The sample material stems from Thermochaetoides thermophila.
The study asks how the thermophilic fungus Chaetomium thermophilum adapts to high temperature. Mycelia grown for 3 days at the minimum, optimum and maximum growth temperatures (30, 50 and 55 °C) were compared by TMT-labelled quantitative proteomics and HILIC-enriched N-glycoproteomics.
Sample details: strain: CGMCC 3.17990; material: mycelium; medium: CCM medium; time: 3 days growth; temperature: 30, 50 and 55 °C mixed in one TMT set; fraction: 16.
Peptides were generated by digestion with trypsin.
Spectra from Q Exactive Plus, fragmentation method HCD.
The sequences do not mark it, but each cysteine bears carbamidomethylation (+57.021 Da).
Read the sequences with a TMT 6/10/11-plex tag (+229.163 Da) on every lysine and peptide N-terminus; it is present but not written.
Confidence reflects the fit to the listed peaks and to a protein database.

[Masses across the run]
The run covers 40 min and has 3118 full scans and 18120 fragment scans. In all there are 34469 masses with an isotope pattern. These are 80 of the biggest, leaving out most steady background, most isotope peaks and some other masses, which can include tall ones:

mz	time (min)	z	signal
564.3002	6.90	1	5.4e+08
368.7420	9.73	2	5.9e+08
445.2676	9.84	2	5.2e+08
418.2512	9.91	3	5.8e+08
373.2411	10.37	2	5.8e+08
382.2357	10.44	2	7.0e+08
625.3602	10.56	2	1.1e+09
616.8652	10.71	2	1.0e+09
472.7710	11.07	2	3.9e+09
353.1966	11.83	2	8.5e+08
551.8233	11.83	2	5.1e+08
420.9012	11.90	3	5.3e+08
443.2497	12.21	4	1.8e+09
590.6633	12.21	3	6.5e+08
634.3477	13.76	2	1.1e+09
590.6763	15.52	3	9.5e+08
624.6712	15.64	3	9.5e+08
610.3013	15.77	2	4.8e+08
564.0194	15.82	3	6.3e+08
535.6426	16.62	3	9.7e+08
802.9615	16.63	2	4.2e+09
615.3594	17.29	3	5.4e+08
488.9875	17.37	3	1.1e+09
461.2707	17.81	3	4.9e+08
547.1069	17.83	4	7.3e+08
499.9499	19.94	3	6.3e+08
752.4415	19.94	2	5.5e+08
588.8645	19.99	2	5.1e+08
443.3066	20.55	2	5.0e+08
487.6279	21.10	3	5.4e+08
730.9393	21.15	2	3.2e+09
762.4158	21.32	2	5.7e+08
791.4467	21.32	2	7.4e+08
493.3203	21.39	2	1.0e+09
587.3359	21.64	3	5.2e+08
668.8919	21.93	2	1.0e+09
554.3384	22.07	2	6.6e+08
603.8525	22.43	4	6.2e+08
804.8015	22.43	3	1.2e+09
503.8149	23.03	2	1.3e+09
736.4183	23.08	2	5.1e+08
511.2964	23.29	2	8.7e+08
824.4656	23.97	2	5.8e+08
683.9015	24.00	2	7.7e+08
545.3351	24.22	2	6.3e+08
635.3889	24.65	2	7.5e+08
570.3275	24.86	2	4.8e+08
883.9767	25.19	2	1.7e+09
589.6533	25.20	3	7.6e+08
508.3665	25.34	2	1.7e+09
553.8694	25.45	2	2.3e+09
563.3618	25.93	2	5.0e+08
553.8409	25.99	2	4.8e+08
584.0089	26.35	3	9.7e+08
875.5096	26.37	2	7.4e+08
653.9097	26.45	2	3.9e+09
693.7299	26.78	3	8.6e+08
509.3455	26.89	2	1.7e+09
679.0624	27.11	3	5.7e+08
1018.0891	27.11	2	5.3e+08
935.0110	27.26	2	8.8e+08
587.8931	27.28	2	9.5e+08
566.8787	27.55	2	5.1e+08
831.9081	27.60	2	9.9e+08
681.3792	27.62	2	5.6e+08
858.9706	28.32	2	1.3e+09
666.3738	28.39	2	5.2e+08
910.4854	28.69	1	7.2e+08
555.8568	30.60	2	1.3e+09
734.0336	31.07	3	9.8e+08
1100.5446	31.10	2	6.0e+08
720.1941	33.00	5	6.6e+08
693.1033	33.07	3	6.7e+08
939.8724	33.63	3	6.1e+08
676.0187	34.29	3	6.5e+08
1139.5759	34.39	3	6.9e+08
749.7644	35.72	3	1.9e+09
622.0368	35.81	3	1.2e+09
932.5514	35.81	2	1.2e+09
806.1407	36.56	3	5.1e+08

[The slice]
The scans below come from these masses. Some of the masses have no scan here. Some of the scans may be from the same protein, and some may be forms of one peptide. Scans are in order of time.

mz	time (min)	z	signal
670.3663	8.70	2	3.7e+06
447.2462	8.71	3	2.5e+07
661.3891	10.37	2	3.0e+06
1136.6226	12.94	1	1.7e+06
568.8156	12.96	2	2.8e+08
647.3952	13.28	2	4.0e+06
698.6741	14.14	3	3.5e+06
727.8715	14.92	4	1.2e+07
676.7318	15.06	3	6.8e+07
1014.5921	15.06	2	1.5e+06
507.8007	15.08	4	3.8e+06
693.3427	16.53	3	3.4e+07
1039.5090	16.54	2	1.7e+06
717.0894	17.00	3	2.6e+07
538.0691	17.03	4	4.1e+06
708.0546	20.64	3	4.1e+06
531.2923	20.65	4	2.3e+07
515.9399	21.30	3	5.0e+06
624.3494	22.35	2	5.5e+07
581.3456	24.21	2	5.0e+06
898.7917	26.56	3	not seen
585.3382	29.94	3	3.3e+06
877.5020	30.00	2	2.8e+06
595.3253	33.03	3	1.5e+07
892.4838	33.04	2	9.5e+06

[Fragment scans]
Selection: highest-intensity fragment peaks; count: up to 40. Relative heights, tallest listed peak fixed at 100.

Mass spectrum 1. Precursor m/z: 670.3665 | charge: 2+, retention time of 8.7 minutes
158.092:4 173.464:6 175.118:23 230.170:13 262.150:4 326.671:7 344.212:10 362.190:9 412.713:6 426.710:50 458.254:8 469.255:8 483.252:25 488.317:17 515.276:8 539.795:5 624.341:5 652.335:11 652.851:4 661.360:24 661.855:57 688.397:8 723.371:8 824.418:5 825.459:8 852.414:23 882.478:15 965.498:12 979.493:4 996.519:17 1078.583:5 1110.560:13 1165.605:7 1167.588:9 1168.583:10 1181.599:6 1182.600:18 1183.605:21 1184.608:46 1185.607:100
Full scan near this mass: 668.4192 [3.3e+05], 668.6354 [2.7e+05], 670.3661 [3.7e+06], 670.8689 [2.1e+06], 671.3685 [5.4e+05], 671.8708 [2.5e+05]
Fragment assignments: 175.118 -> y1 +R, 262.150 -> y2 +S, 488.317 -> y4 +IL, 688.397 -> y6 +AE, 825.459 -> y7 +H, 882.478 -> y8 +G, 996.519 -> y9 +N, 344.212 -> b1 +N, 458.254 -> b2 +N, 515.276 -> b3 +G, 652.335 -> b4 +H, 723.371 -> b5 +A, 362.190 -> b5++, 852.414 -> b6 +E, 426.710 -> b6++, 965.498 -> b7 +I, 483.252 -> b7++, 1078.583 -> b8 +L, 539.795 -> b8++, 1165.605 -> b9 +S, 158.092 -> y1-NH3, 979.493 -> y9-NH3, 624.341 -> a4, 824.418 -> a6, 661.360 -> p-H2O++, 661.855 -> p-NH3++, 230.170 -> cleaved tag
Putative IDs:
* NNGHAEILSR, 99%
From: NAD-specific glutamate dehydrogenase (CTHT_0027020, G0S6V6, Chaetomium thermophilum)

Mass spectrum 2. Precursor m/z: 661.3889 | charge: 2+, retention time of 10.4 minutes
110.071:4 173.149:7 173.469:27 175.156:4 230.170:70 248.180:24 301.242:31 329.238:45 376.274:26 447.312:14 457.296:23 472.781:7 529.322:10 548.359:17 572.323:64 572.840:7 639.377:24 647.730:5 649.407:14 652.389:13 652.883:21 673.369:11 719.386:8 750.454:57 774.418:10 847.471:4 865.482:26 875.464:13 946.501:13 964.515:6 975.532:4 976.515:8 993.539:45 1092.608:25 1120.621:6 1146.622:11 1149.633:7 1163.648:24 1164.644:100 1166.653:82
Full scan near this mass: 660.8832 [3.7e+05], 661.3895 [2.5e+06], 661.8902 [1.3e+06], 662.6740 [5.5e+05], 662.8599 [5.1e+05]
Fragment assignments: 376.274 -> y1 +K, 447.312 -> y2 +A, 548.359 -> y3 +T, 649.407 -> y4 +T, 750.454 -> y5 +T, 865.482 -> y6 +D, 993.539 -> y7 +Q, 329.238 -> b1 +V, 457.296 -> b2 +Q, 572.323 -> b3 +D, 673.369 -> b4 +T, 774.418 -> b5 +T, 875.464 -> b6 +T, 946.501 -> b7 +A, 847.471 -> y6-H2O, 975.532 -> y7-H2O, 976.515 -> y7-NH3, 301.242 -> a1, 652.389 -> p-H2O++, 230.170 -> cleaved tag
Putative IDs:
* VQDTTTAK, 99%
From: Ribonucleoside-diphosphate reductase (CTHT_0007080, G0RYL1, Chaetomium thermophilum)

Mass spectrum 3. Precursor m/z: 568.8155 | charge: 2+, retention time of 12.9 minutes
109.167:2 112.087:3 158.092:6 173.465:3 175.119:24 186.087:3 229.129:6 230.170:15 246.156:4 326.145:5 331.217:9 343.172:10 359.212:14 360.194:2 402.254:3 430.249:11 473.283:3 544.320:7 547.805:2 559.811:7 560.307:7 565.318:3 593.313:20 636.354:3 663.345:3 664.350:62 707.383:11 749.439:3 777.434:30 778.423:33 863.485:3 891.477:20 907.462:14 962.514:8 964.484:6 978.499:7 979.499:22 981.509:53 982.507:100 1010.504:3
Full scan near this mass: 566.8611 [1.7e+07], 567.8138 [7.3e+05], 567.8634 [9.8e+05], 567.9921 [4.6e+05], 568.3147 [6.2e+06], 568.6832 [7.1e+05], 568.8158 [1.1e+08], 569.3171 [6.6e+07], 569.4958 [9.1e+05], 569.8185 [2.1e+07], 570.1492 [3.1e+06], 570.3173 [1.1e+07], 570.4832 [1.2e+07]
Fragment assignments: 175.119 -> y1 +R, 246.156 -> y2 +A, 360.194 -> y3 +N, 473.283 -> y4 +I, 544.320 -> y5 +A, 707.383 -> y6 +Y, 778.423 -> y7 +A, 359.212 -> b1 +E, 430.249 -> b2 +A, 593.313 -> b3 +Y, 664.350 -> b4 +A, 777.434 -> b5 +I, 891.477 -> b6 +N, 962.514 -> b7 +A, 158.092 -> y1-NH3, 229.129 -> y2-NH3, 343.172 -> y3-NH3, 331.217 -> a1, 402.254 -> a2, 565.318 -> a3, 636.354 -> a4, 749.439 -> a5, 863.485 -> a6, 559.811 -> p-H2O++, 560.307 -> p-NH3++, 186.087 -> int(NA), 112.087 -> R-NH3 immonium, 230.170 -> cleaved tag
Putative IDs:
* EAYAINAR, 99%
From: NAD-specific glutamate dehydrogenase (CTHT_0027020, G0S6V6, Chaetomium thermophilum)

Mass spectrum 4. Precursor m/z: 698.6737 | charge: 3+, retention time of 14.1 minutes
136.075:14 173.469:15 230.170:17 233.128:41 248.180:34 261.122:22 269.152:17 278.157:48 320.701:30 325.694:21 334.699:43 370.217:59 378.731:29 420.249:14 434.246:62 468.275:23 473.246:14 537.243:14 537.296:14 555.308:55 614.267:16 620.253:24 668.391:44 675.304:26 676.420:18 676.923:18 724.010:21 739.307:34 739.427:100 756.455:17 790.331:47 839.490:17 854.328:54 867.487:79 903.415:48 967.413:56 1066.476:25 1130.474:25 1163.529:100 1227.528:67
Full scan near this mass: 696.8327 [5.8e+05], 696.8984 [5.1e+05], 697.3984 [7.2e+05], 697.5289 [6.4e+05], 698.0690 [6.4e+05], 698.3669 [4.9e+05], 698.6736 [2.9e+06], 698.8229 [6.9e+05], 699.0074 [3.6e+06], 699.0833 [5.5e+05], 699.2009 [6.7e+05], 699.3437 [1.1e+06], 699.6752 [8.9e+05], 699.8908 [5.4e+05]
Fragment assignments: 537.243 -> y4, 739.307 -> y6 +SD, 854.328 -> y7 +D, 967.413 -> y8 +L, 1130.474 -> y9 +Y, 1227.528 -> y10 +P, 614.267 -> y10++, 468.275 -> b2 +TH, 555.308 -> b3 +S, 278.157 -> b3++, 668.391 -> b4 +L, 334.699 -> b4++, 739.427 -> b5 +A, 370.217 -> b5++, 867.487 -> b6 +Q, 434.246 -> b6++, 473.246 -> y4-CH4SO, 675.304 -> y6-CH4SO, 790.331 -> y7-CH4SO, 903.415 -> y8-CH4SO, 1066.476 -> y9-CH4SO, 1163.529 -> y10-CH4SO, 537.296 -> b3-H2O, 269.152 -> b3-H2O++, 325.694 -> b4-H2O++, 839.490 -> a6, 233.128 -> int(PY-CO), 261.122 -> int(PY), 136.075 -> Y immonium, 230.170 -> cleaved tag
Putative IDs:
* THSLAQPYLDSDM[Oxidation]QSR, 99%
From: L-type lectin-like domain-containing protein (CTHT_0023750, G0S517, Chaetomium thermophilum)

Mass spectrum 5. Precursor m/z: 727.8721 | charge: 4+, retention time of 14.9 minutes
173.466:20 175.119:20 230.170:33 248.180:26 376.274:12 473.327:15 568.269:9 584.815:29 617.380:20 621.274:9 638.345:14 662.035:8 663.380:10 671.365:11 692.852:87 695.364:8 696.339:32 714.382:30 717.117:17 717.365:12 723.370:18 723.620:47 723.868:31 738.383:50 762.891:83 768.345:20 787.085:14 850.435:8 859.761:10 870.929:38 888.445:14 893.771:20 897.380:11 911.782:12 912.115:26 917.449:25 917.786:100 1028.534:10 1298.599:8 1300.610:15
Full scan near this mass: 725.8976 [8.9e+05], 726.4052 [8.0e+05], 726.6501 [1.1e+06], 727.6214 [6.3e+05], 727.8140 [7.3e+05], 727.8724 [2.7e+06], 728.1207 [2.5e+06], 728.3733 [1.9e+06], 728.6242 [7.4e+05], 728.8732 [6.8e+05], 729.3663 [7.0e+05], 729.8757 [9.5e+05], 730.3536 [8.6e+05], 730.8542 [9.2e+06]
Fragment assignments: 175.119 -> y1 +R, 621.274 -> y6, 768.345 -> y7 +F, 897.380 -> y8 +E, 762.891 -> y12++, 870.929 -> y14++ +TD, 738.383 -> y16+++ +KD, 696.339 -> b4, 584.815 -> b6++ +KD, 692.852 -> b8++ +TD, 638.345 -> b11+++ +GKN, 671.365 -> b12+++ +V, 714.382 -> b13+++ +E, 787.085 -> b15+++ +FA, 888.445 -> b18+++ +GCS, 912.115 -> b19+++ +A, 723.370 -> p-H2O++++, 723.620 -> p-NH3++++, 230.170 -> cleaved tag, 723.868 -> p-NH3++++ iso1
Putative IDs:
* TSYDKDTDGKNVEFAGCSAR, 99%
From: L-type lectin-like domain-containing protein (CTHT_0023750, G0S517, Chaetomium thermophilum)

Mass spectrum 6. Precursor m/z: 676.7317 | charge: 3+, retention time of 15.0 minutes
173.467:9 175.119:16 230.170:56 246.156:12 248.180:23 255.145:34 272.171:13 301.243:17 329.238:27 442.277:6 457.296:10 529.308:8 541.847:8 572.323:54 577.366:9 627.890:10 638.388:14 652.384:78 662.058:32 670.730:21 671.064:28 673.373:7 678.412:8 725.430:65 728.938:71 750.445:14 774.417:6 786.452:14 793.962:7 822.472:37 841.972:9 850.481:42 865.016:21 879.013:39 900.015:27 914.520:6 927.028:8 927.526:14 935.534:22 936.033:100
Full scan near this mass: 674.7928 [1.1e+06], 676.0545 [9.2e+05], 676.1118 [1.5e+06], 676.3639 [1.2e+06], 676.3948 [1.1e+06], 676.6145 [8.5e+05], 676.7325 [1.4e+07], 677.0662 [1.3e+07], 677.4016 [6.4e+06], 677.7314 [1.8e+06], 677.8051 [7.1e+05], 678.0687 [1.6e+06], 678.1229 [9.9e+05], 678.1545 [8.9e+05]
Against scan 2, this peptide measures about 706.41 Da heavier. The peaks in common include scan 2's b1, b2, b3, b4 and b5.
Fragment assignments: 175.119 -> y1 +R, 272.171 -> y2 +P, 442.277 -> y4 +GL, 529.308 -> y5 +S, 725.430 -> y7 +PV, 541.847 -> y8++ +K, 577.366 -> y9++ +A, 627.890 -> y10++ +T, 678.412 -> y11++ +T, 728.938 -> y12++ +T, 786.452 -> y13++ +D, 850.481 -> y14++ +Q, 329.238 -> b1 +V, 457.296 -> b2 +Q, 572.323 -> b3 +D, 673.373 -> b4 +T, 774.417 -> b5 +T, 652.384 -> b8++ +TAK, 750.445 -> b10++ +PV, 793.962 -> b11++ +S, 822.472 -> b12++ +G, 879.013 -> b13++ +L, 255.145 -> y2-NH3, 841.972 -> y14-NH3++, 301.243 -> a1, 670.730 -> p-H2O+++, 671.064 -> p-NH3+++, 230.170 -> cleaved tag
Putative IDs:
* VQDTTTAKPVSGLPR, 99%
From: Ribonucleoside-diphosphate reductase (CTHT_0007080, G0RYL1, Chaetomium thermophilum)

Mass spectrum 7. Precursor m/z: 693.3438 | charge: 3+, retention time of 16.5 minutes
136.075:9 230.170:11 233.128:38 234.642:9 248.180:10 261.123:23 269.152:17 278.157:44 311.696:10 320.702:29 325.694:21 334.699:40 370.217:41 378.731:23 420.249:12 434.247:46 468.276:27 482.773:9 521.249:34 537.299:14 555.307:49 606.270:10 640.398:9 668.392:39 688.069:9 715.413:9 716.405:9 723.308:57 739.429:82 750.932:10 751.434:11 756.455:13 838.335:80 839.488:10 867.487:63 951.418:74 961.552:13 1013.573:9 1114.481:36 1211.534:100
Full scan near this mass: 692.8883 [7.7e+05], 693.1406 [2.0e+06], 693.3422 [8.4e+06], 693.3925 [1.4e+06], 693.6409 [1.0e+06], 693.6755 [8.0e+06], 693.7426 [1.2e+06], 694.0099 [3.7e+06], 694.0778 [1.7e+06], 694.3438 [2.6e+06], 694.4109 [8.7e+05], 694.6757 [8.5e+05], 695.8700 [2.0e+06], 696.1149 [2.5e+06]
Relative to scan 4, this peptide measures about 15.99 Da lighter. Shared peaks include that scan's b3, b3++, b4, b4++, b5, b5++, b6 and b6++. Shifted by that mass: scan 4's y4 to 521.249, y6 to 723.308, y7 to 838.335, y8 to 951.418, y9 to 1114.481.
Fragment assignments: 521.249 -> y4, 723.308 -> y6 +SD, 838.335 -> y7 +D, 951.418 -> y8 +L, 1114.481 -> y9 +Y, 1211.534 -> y10 +P, 606.270 -> y10++, 468.276 -> b2 +TH, 234.642 -> b2++, 555.307 -> b3 +S, 278.157 -> b3++, 668.392 -> b4 +L, 334.699 -> b4++, 739.429 -> b5 +A, 370.217 -> b5++, 867.487 -> b6 +Q, 434.247 -> b6++, 482.773 -> b7++ +P, 537.299 -> b3-H2O, 269.152 -> b3-H2O++, 325.694 -> b4-H2O++, 640.398 -> a4, 839.488 -> a6, 233.128 -> int(PY-CO), 261.123 -> int(PY), 136.075 -> Y immonium, 230.170 -> cleaved tag
Putative IDs:
* THSLAQPYLDSDMQSR, 99%
From: L-type lectin-like domain-containing protein (CTHT_0023750, G0S517, Chaetomium thermophilum)

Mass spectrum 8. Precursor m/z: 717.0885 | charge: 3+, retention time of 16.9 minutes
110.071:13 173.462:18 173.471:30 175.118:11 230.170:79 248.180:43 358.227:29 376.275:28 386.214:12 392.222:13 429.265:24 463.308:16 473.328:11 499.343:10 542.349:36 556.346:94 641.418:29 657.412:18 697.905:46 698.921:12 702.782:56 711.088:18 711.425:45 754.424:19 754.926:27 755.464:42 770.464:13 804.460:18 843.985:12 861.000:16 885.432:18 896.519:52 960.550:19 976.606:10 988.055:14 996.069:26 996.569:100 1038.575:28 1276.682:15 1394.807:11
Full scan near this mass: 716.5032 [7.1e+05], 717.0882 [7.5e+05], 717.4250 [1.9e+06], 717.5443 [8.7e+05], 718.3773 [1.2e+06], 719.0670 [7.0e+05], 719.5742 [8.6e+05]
Fragment assignments: 376.275 -> y1 +K, 463.308 -> y2 +S, 754.424 -> y4 +YQ, 556.346 -> y5++ +K, 1394.807 -> y8 +PAD, 697.905 -> y8++, 754.926 -> y9++ +N, 804.460 -> y10++ +V, 861.000 -> y11++ +L, 896.519 -> y12++ +A, 358.227 -> b1 +Q, 429.265 -> b2 +A, 542.349 -> b3 +L, 641.418 -> b4 +V, 755.464 -> b5 +N, 1038.575 -> b8 +PAD, 843.985 -> b11++ +KYQ, 711.088 -> p-H2O+++, 230.170 -> cleaved tag, 711.425 -> p-H2O+++ iso1
Putative IDs:
* QALVNPADKYQSK, 99%
From: NADH-ubiquinone oxidoreductase 30.4 kDa subunit-like protein (CTHT_0043400, G0S8U1, Chaetomium thermophilum)

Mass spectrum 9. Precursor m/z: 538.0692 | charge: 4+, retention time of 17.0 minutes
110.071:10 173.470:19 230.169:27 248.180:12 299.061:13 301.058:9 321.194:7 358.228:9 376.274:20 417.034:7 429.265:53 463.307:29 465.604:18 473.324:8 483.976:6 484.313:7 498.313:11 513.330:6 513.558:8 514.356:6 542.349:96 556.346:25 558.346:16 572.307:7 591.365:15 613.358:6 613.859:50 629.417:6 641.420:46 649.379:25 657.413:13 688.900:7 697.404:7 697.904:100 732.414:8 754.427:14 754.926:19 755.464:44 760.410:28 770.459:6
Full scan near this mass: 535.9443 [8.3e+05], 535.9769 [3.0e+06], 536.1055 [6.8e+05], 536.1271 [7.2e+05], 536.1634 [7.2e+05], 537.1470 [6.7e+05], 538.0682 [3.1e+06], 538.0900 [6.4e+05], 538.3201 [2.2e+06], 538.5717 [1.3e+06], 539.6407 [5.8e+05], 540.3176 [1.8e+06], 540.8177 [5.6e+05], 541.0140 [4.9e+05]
Same neutral mass as scan 8, in a different charge state and at about the same time. The peaks in common include that scan's b4, b5, y1, y2, y4, y5++, y8++ and y9++.
Fragment assignments: 376.274 -> y1 +K, 463.307 -> y2 +S, 591.365 -> y3 +Q, 754.427 -> y4 +Y, 556.346 -> y5++ +K, 613.859 -> y6++ +D, 649.379 -> y7++ +A, 697.904 -> y8++ +P, 465.604 -> y8+++, 754.926 -> y9++ +N, 358.228 -> b1 +Q, 429.265 -> b2 +A, 542.349 -> b3 +L, 641.420 -> b4 +V, 755.464 -> b5 +N, 688.900 -> y8-H2O++, 514.356 -> a3, 230.169 -> cleaved tag
Putative IDs:
* QALVNPADKYQSK, 99%
From: NADH-ubiquinone oxidoreductase 30.4 kDa subunit-like protein (CTHT_0043400, G0S8U1, Chaetomium thermophilum)

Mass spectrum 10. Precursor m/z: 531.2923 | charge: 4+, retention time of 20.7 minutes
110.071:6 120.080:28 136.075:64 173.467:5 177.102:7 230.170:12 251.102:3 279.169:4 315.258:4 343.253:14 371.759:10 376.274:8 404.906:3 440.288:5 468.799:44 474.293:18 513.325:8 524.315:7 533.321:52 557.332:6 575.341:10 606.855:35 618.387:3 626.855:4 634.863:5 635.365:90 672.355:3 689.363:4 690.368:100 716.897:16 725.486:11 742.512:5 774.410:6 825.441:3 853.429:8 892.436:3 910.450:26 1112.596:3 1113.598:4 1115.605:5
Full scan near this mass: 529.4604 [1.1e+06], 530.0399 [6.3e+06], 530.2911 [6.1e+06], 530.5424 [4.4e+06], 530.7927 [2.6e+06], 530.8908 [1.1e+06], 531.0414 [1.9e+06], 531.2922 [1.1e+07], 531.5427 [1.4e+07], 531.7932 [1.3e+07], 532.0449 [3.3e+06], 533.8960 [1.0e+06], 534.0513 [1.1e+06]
Fragment assignments: 376.274 -> y1 +K, 742.512 -> y4 +PLR, 371.759 -> y4++, 440.288 -> y5++ +H, 468.799 -> y6++ +G, 533.321 -> y7++ +E, 606.855 -> y8++ +F, 404.906 -> y8+++, 635.365 -> y9++ +G, 716.897 -> y10++ +Y, 774.410 -> y11++ +D, 343.253 -> b1 +I, 474.293 -> b2 +M, 575.341 -> b3 +T, 690.368 -> b4 +D, 853.429 -> b5 +Y, 910.450 -> b6 +G, 725.486 -> y4-NH3, 524.315 -> y7-H2O++, 626.855 -> y9-NH3++, 557.332 -> b3-H2O, 672.355 -> b4-H2O, 892.436 -> b6-H2O, 315.258 -> a1, 825.441 -> a5, 110.071 -> H immonium, 120.080 -> F immonium, 136.075 -> Y immonium, 230.170 -> cleaved tag
Putative IDs:
* IMTDYGFEGHPLRK, 99%
From: NADH-ubiquinone oxidoreductase 30.4 kDa subunit-like protein (CTHT_0043400, G0S8U1, Chaetomium thermophilum)

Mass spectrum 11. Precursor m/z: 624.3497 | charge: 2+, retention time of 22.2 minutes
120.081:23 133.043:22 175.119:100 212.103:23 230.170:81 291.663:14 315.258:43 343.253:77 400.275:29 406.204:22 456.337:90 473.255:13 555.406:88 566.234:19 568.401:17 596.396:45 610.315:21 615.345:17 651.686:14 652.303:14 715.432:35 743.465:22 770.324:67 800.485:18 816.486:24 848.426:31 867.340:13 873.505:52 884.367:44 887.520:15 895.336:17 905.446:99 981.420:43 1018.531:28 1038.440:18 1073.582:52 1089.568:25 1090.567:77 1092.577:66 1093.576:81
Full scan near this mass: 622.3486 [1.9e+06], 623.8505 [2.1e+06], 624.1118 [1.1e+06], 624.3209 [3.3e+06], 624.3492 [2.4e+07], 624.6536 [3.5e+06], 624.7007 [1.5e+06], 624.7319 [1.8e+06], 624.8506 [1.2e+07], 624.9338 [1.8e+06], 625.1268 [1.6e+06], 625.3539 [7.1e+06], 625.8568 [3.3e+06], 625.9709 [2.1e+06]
Fragment assignments: 175.119 -> y1 +R, 652.303 -> y6, 848.426 -> y8 +PV, 905.446 -> y9 +G, 343.253 -> b1 +L, 400.275 -> b2 +G, 596.396 -> b4 +PV, 743.465 -> b5 +F, 800.485 -> b6 +G, 887.520 -> b7 +S, 1073.582 -> b9 +AD, 315.258 -> a1, 568.401 -> a4, 615.345 -> p-H2O++, 120.081 -> F immonium, 230.170 -> cleaved tag
Putative IDs:
* LGPVFGSADR, 99%
From: L-type lectin-like domain-containing protein (CTHT_0023750, G0S517, Chaetomium thermophilum)

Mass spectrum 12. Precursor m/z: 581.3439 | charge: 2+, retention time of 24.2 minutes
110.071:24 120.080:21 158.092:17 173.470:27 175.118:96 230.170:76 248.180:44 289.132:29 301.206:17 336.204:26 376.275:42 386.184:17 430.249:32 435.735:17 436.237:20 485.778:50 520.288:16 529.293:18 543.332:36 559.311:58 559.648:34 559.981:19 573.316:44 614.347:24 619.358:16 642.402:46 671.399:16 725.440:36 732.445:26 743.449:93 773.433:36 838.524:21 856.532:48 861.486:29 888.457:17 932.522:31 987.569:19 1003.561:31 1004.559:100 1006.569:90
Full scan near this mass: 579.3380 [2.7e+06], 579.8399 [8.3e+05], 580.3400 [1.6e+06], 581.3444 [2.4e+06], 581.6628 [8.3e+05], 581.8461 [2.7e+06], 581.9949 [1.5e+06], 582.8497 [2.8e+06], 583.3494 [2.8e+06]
Fragment assignments: 175.118 -> y1 +R, 520.288 -> y4 +TLM, 619.358 -> y5 +V, 732.445 -> y6 +I, 861.486 -> y7 +E, 301.206 -> b1 +A, 430.249 -> b2 +E, 543.332 -> b3 +I, 642.402 -> b4 +V, 743.449 -> b5 +T, 856.532 -> b6 +L, 987.569 -> b7 +M, 158.092 -> y1-NH3, 289.132 -> y2-NH3, 725.440 -> b5-H2O, 838.524 -> b6-H2O, 230.170 -> cleaved tag
Putative IDs:
* AEIVTLMR, 99%
From: TATA element modulatory factor 1 TATA binding domain-containing protein (CTHT_0008890, G0S064, Chaetomium thermophilum)
Likely interfering peptide: RGVELADSLGLPMR (3+), giving 573.316 -> y5, 671.399 -> b4, 773.433 -> y7, 888.457 -> y8

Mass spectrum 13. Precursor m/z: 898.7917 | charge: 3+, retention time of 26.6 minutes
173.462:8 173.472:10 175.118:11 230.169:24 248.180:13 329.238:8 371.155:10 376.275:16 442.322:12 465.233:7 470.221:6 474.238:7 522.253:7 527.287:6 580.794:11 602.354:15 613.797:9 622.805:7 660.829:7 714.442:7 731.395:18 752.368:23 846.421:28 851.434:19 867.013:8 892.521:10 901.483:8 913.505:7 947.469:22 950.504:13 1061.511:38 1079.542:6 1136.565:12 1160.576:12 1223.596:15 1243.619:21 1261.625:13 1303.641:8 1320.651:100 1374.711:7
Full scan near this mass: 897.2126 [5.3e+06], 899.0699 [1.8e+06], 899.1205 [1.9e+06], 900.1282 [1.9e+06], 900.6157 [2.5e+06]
Fragment assignments: 175.118 -> y1 +R, 752.368 -> y7, 851.434 -> y8 +V, 950.504 -> y9 +V, 1079.542 -> y10 +E, 1136.565 -> y11 +G, 1223.596 -> y12 +S, 1320.651 -> y13 +P, 660.829 -> y13++, 329.238 -> b1 +V, 442.322 -> b2 +L, 602.354 -> b3 +C, 731.395 -> b4 +E, 846.421 -> b5 +D, 947.469 -> b6 +T, 1061.511 -> b7 +N, 1160.576 -> b8 +V, 1261.625 -> b9 +T, 1374.711 -> b10 +L, 1243.619 -> b9-H2O, 371.155 -> int(PSGE), 470.221 -> int(PSGEV), 230.169 -> cleaved tag
Putative IDs:
* VLCEDTNVTLPSGEVVSNGTAFR, 99%
From: NAD-specific glutamate dehydrogenase (CTHT_0027020, G0S6V6, Chaetomium thermophilum)

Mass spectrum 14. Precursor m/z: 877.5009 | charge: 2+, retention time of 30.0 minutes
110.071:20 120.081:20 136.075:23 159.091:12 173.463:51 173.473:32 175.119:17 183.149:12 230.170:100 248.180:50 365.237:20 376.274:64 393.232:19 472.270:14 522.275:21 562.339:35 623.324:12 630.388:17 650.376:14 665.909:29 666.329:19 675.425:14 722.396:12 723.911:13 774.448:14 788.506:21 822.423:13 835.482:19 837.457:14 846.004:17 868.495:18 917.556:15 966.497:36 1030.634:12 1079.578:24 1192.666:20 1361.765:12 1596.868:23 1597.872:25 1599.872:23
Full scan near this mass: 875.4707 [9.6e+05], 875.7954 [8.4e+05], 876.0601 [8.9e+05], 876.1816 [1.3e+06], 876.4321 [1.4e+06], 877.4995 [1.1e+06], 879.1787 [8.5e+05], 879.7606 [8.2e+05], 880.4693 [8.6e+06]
Fragment assignments: 376.274 -> y1 +K, 562.339 -> y3 +GE, 675.425 -> y4 +L, 788.506 -> y5 +L, 917.556 -> y6 +E, 1030.634 -> y7 +L, 1361.765 -> y10 +ETT, 393.232 -> b1 +Y, 522.275 -> b2 +E, 623.324 -> b3 +T, 837.457 -> b5 +TL, 966.497 -> b6 +E, 1079.578 -> b7 +L, 1192.666 -> b8 +L, 365.237 -> a1, 868.495 -> p-H2O++, 136.075 -> Y immonium, 230.170 -> cleaved tag
Putative IDs:
* YETTLELLGEK, 99%
From: TATA element modulatory factor 1 TATA binding domain-containing protein (CTHT_0008890, G0S064, Chaetomium thermophilum)

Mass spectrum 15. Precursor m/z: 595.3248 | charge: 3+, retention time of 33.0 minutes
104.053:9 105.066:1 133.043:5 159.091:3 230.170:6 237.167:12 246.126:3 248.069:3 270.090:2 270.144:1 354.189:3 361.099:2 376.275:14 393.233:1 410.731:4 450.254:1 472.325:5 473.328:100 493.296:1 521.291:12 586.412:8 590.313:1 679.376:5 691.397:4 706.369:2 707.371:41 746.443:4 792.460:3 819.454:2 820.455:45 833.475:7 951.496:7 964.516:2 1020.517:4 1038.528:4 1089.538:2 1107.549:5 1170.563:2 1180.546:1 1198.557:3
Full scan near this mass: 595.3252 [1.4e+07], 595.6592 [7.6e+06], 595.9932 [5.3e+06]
Fragment assignments: 376.275 -> y1 +K, 473.328 -> y2 +P, 237.167 -> y2++, 586.412 -> y3 +L, 746.443 -> y4 +C, 833.475 -> y5 +S, 964.516 -> y6 +M, 393.233 -> b1 +Y, 450.254 -> b2 +G, 521.291 -> b3 +A, 707.371 -> b4 +W, 820.455 -> b5 +L, 951.496 -> b6 +M, 1038.528 -> b7 +S, 1198.557 -> b8 +C, 1020.517 -> b7-H2O, 1180.546 -> b8-H2O, 493.296 -> a3, 679.376 -> a4, 792.460 -> a5, 1170.563 -> a8, 248.069 -> int(SC), 104.053 -> M immonium, 133.043 -> C(cam) immonium, 159.091 -> W immonium, 230.170 -> cleaved tag
Putative IDs:
* YGAWLMSCLPK, 99%
From: NADH-ubiquinone oxidoreductase 30.4 kDa subunit-like protein (CTHT_0043400, G0S8U1, Chaetomium thermophilum)

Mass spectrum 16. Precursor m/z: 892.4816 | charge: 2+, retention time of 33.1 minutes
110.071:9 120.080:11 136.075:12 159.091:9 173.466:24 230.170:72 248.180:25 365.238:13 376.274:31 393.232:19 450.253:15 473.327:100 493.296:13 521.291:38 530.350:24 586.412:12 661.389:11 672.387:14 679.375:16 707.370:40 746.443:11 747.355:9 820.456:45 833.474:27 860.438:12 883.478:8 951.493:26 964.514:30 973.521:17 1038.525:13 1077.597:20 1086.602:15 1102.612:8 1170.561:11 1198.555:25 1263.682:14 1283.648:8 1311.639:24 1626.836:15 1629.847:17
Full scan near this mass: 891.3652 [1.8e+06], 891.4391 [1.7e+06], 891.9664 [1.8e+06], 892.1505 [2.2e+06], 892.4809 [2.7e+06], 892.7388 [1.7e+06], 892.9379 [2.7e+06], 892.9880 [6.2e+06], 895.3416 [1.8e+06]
Same neutral mass as scan 15, in a different charge state and at about the same time. Recurring here: that scan's b7, b8, y1, y2, y3, y4, y5 and y6.
Fragment assignments: 376.274 -> y1 +K, 473.327 -> y2 +P, 586.412 -> y3 +L, 746.443 -> y4 +C, 833.474 -> y5 +S, 964.514 -> y6 +M, 1077.597 -> y7 +L, 1263.682 -> y8 +W, 393.232 -> b1 +Y, 450.253 -> b2 +G, 521.291 -> b3 +A, 707.370 -> b4 +W, 820.456 -> b5 +L, 951.493 -> b6 +M, 1038.525 -> b7 +S, 1198.555 -> b8 +C, 1311.639 -> b9 +L, 365.238 -> a1, 493.296 -> a3, 679.375 -> a4, 1170.561 -> a8, 1283.648 -> a9, 883.478 -> p-H2O++, 136.075 -> Y immonium, 159.091 -> W immonium, 230.170 -> cleaved tag
Putative IDs:
* YGAWLMSCLPK, 99%
From: NADH-ubiquinone oxidoreductase 30.4 kDa subunit-like protein (CTHT_0043400, G0S8U1, Chaetomium thermophilum)

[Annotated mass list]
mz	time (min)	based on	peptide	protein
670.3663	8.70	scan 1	NNGHAEILSR	NAD-specific glutamate dehydrogenase (G0S6V6)
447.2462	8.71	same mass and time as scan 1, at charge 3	NNGHAEILSR	NAD-specific glutamate dehydrogenase (G0S6V6)
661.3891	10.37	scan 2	VQDTTTAK	Ribonucleoside-diphosphate reductase (G0RYL1)
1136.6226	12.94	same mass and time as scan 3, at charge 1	EAYAINAR	NAD-specific glutamate dehydrogenase (G0S6V6)
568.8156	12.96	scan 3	EAYAINAR	NAD-specific glutamate dehydrogenase (G0S6V6)
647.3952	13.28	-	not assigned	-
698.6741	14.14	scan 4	THSLAQPYLDSDM[Oxidation]QSR	L-type lectin-like domain-containing protein (G0S517)
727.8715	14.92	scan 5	TSYDKDTDGKNVEFAGCSAR	L-type lectin-like domain-containing protein (G0S517)
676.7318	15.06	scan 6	VQDTTTAKPVSGLPR	Ribonucleoside-diphosphate reductase (G0RYL1)
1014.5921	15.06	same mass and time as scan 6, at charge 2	VQDTTTAKPVSGLPR	Ribonucleoside-diphosphate reductase (G0RYL1)
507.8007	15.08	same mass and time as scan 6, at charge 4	VQDTTTAKPVSGLPR	Ribonucleoside-diphosphate reductase (G0RYL1)
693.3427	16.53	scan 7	THSLAQPYLDSDMQSR	L-type lectin-like domain-containing protein (G0S517)
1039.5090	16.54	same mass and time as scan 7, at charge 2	THSLAQPYLDSDMQSR	L-type lectin-like domain-containing protein (G0S517)
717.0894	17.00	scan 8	QALVNPADKYQSK	NADH-ubiquinone oxidoreductase 30.4 kDa subunit-like protein (G0S8U1)
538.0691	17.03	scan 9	QALVNPADKYQSK	NADH-ubiquinone oxidoreductase 30.4 kDa subunit-like protein (G0S8U1)
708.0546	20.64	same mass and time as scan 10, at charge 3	IMTDYGFEGHPLRK	NADH-ubiquinone oxidoreductase 30.4 kDa subunit-like protein (G0S8U1)
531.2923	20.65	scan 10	IMTDYGFEGHPLRK	NADH-ubiquinone oxidoreductase 30.4 kDa subunit-like protein (G0S8U1)
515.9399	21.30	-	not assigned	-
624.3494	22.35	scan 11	LGPVFGSADR	L-type lectin-like domain-containing protein (G0S517)
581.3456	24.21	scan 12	AEIVTLMR	TATA element modulatory factor 1 TATA binding domain-containing protein (G0S064)
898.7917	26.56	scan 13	VLCEDTNVTLPSGEVVSNGTAFR	NAD-specific glutamate dehydrogenase (G0S6V6)
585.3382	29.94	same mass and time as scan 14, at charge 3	YETTLELLGEK	TATA element modulatory factor 1 TATA binding domain-containing protein (G0S064)
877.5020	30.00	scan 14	YETTLELLGEK	TATA element modulatory factor 1 TATA binding domain-containing protein (G0S064)
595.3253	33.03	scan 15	YGAWLMSCLPK	NADH-ubiquinone oxidoreductase 30.4 kDa subunit-like protein (G0S8U1)
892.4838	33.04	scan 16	YGAWLMSCLPK	NADH-ubiquinone oxidoreductase 30.4 kDa subunit-like protein (G0S8U1)

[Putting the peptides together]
- Scans 1, 3 and 13: 3 peptides of NAD-specific glutamate dehydrogenase (CTHT_0027020, G0S6V6, Chaetomium thermophilum). These scans cover residues 448-457, 613-620 and 837-859 of its 1103 residues.
- Scans 2 and 6: 2 peptides of Ribonucleoside-diphosphate reductase (CTHT_0007080, G0RYL1, Chaetomium thermophilum). These scans cover residues 760-774 of its 910 residues.
- Scans 4, 5, 7 and 11: 3 peptides of L-type lectin-like domain-containing protein (CTHT_0023750, G0S517, Chaetomium thermophilum). These scans cover residues 33-48, 118-127 and 159-178 of its 312 residues.
- Scans 8, 9, 10, 15 and 16: 3 peptides of NADH-ubiquinone oxidoreductase 30.4 kDa subunit-like protein (CTHT_0043400, G0S8U1, Chaetomium thermophilum). These scans cover residues 67-79, 86-96 and 211-224 of its 293 residues.
- Scans 12 and 14: 2 peptides of TATA element modulatory factor 1 TATA binding domain-containing protein (CTHT_0008890, G0S064, Chaetomium thermophilum). These scans cover residues 833-840 and 866-876 of its 903 residues.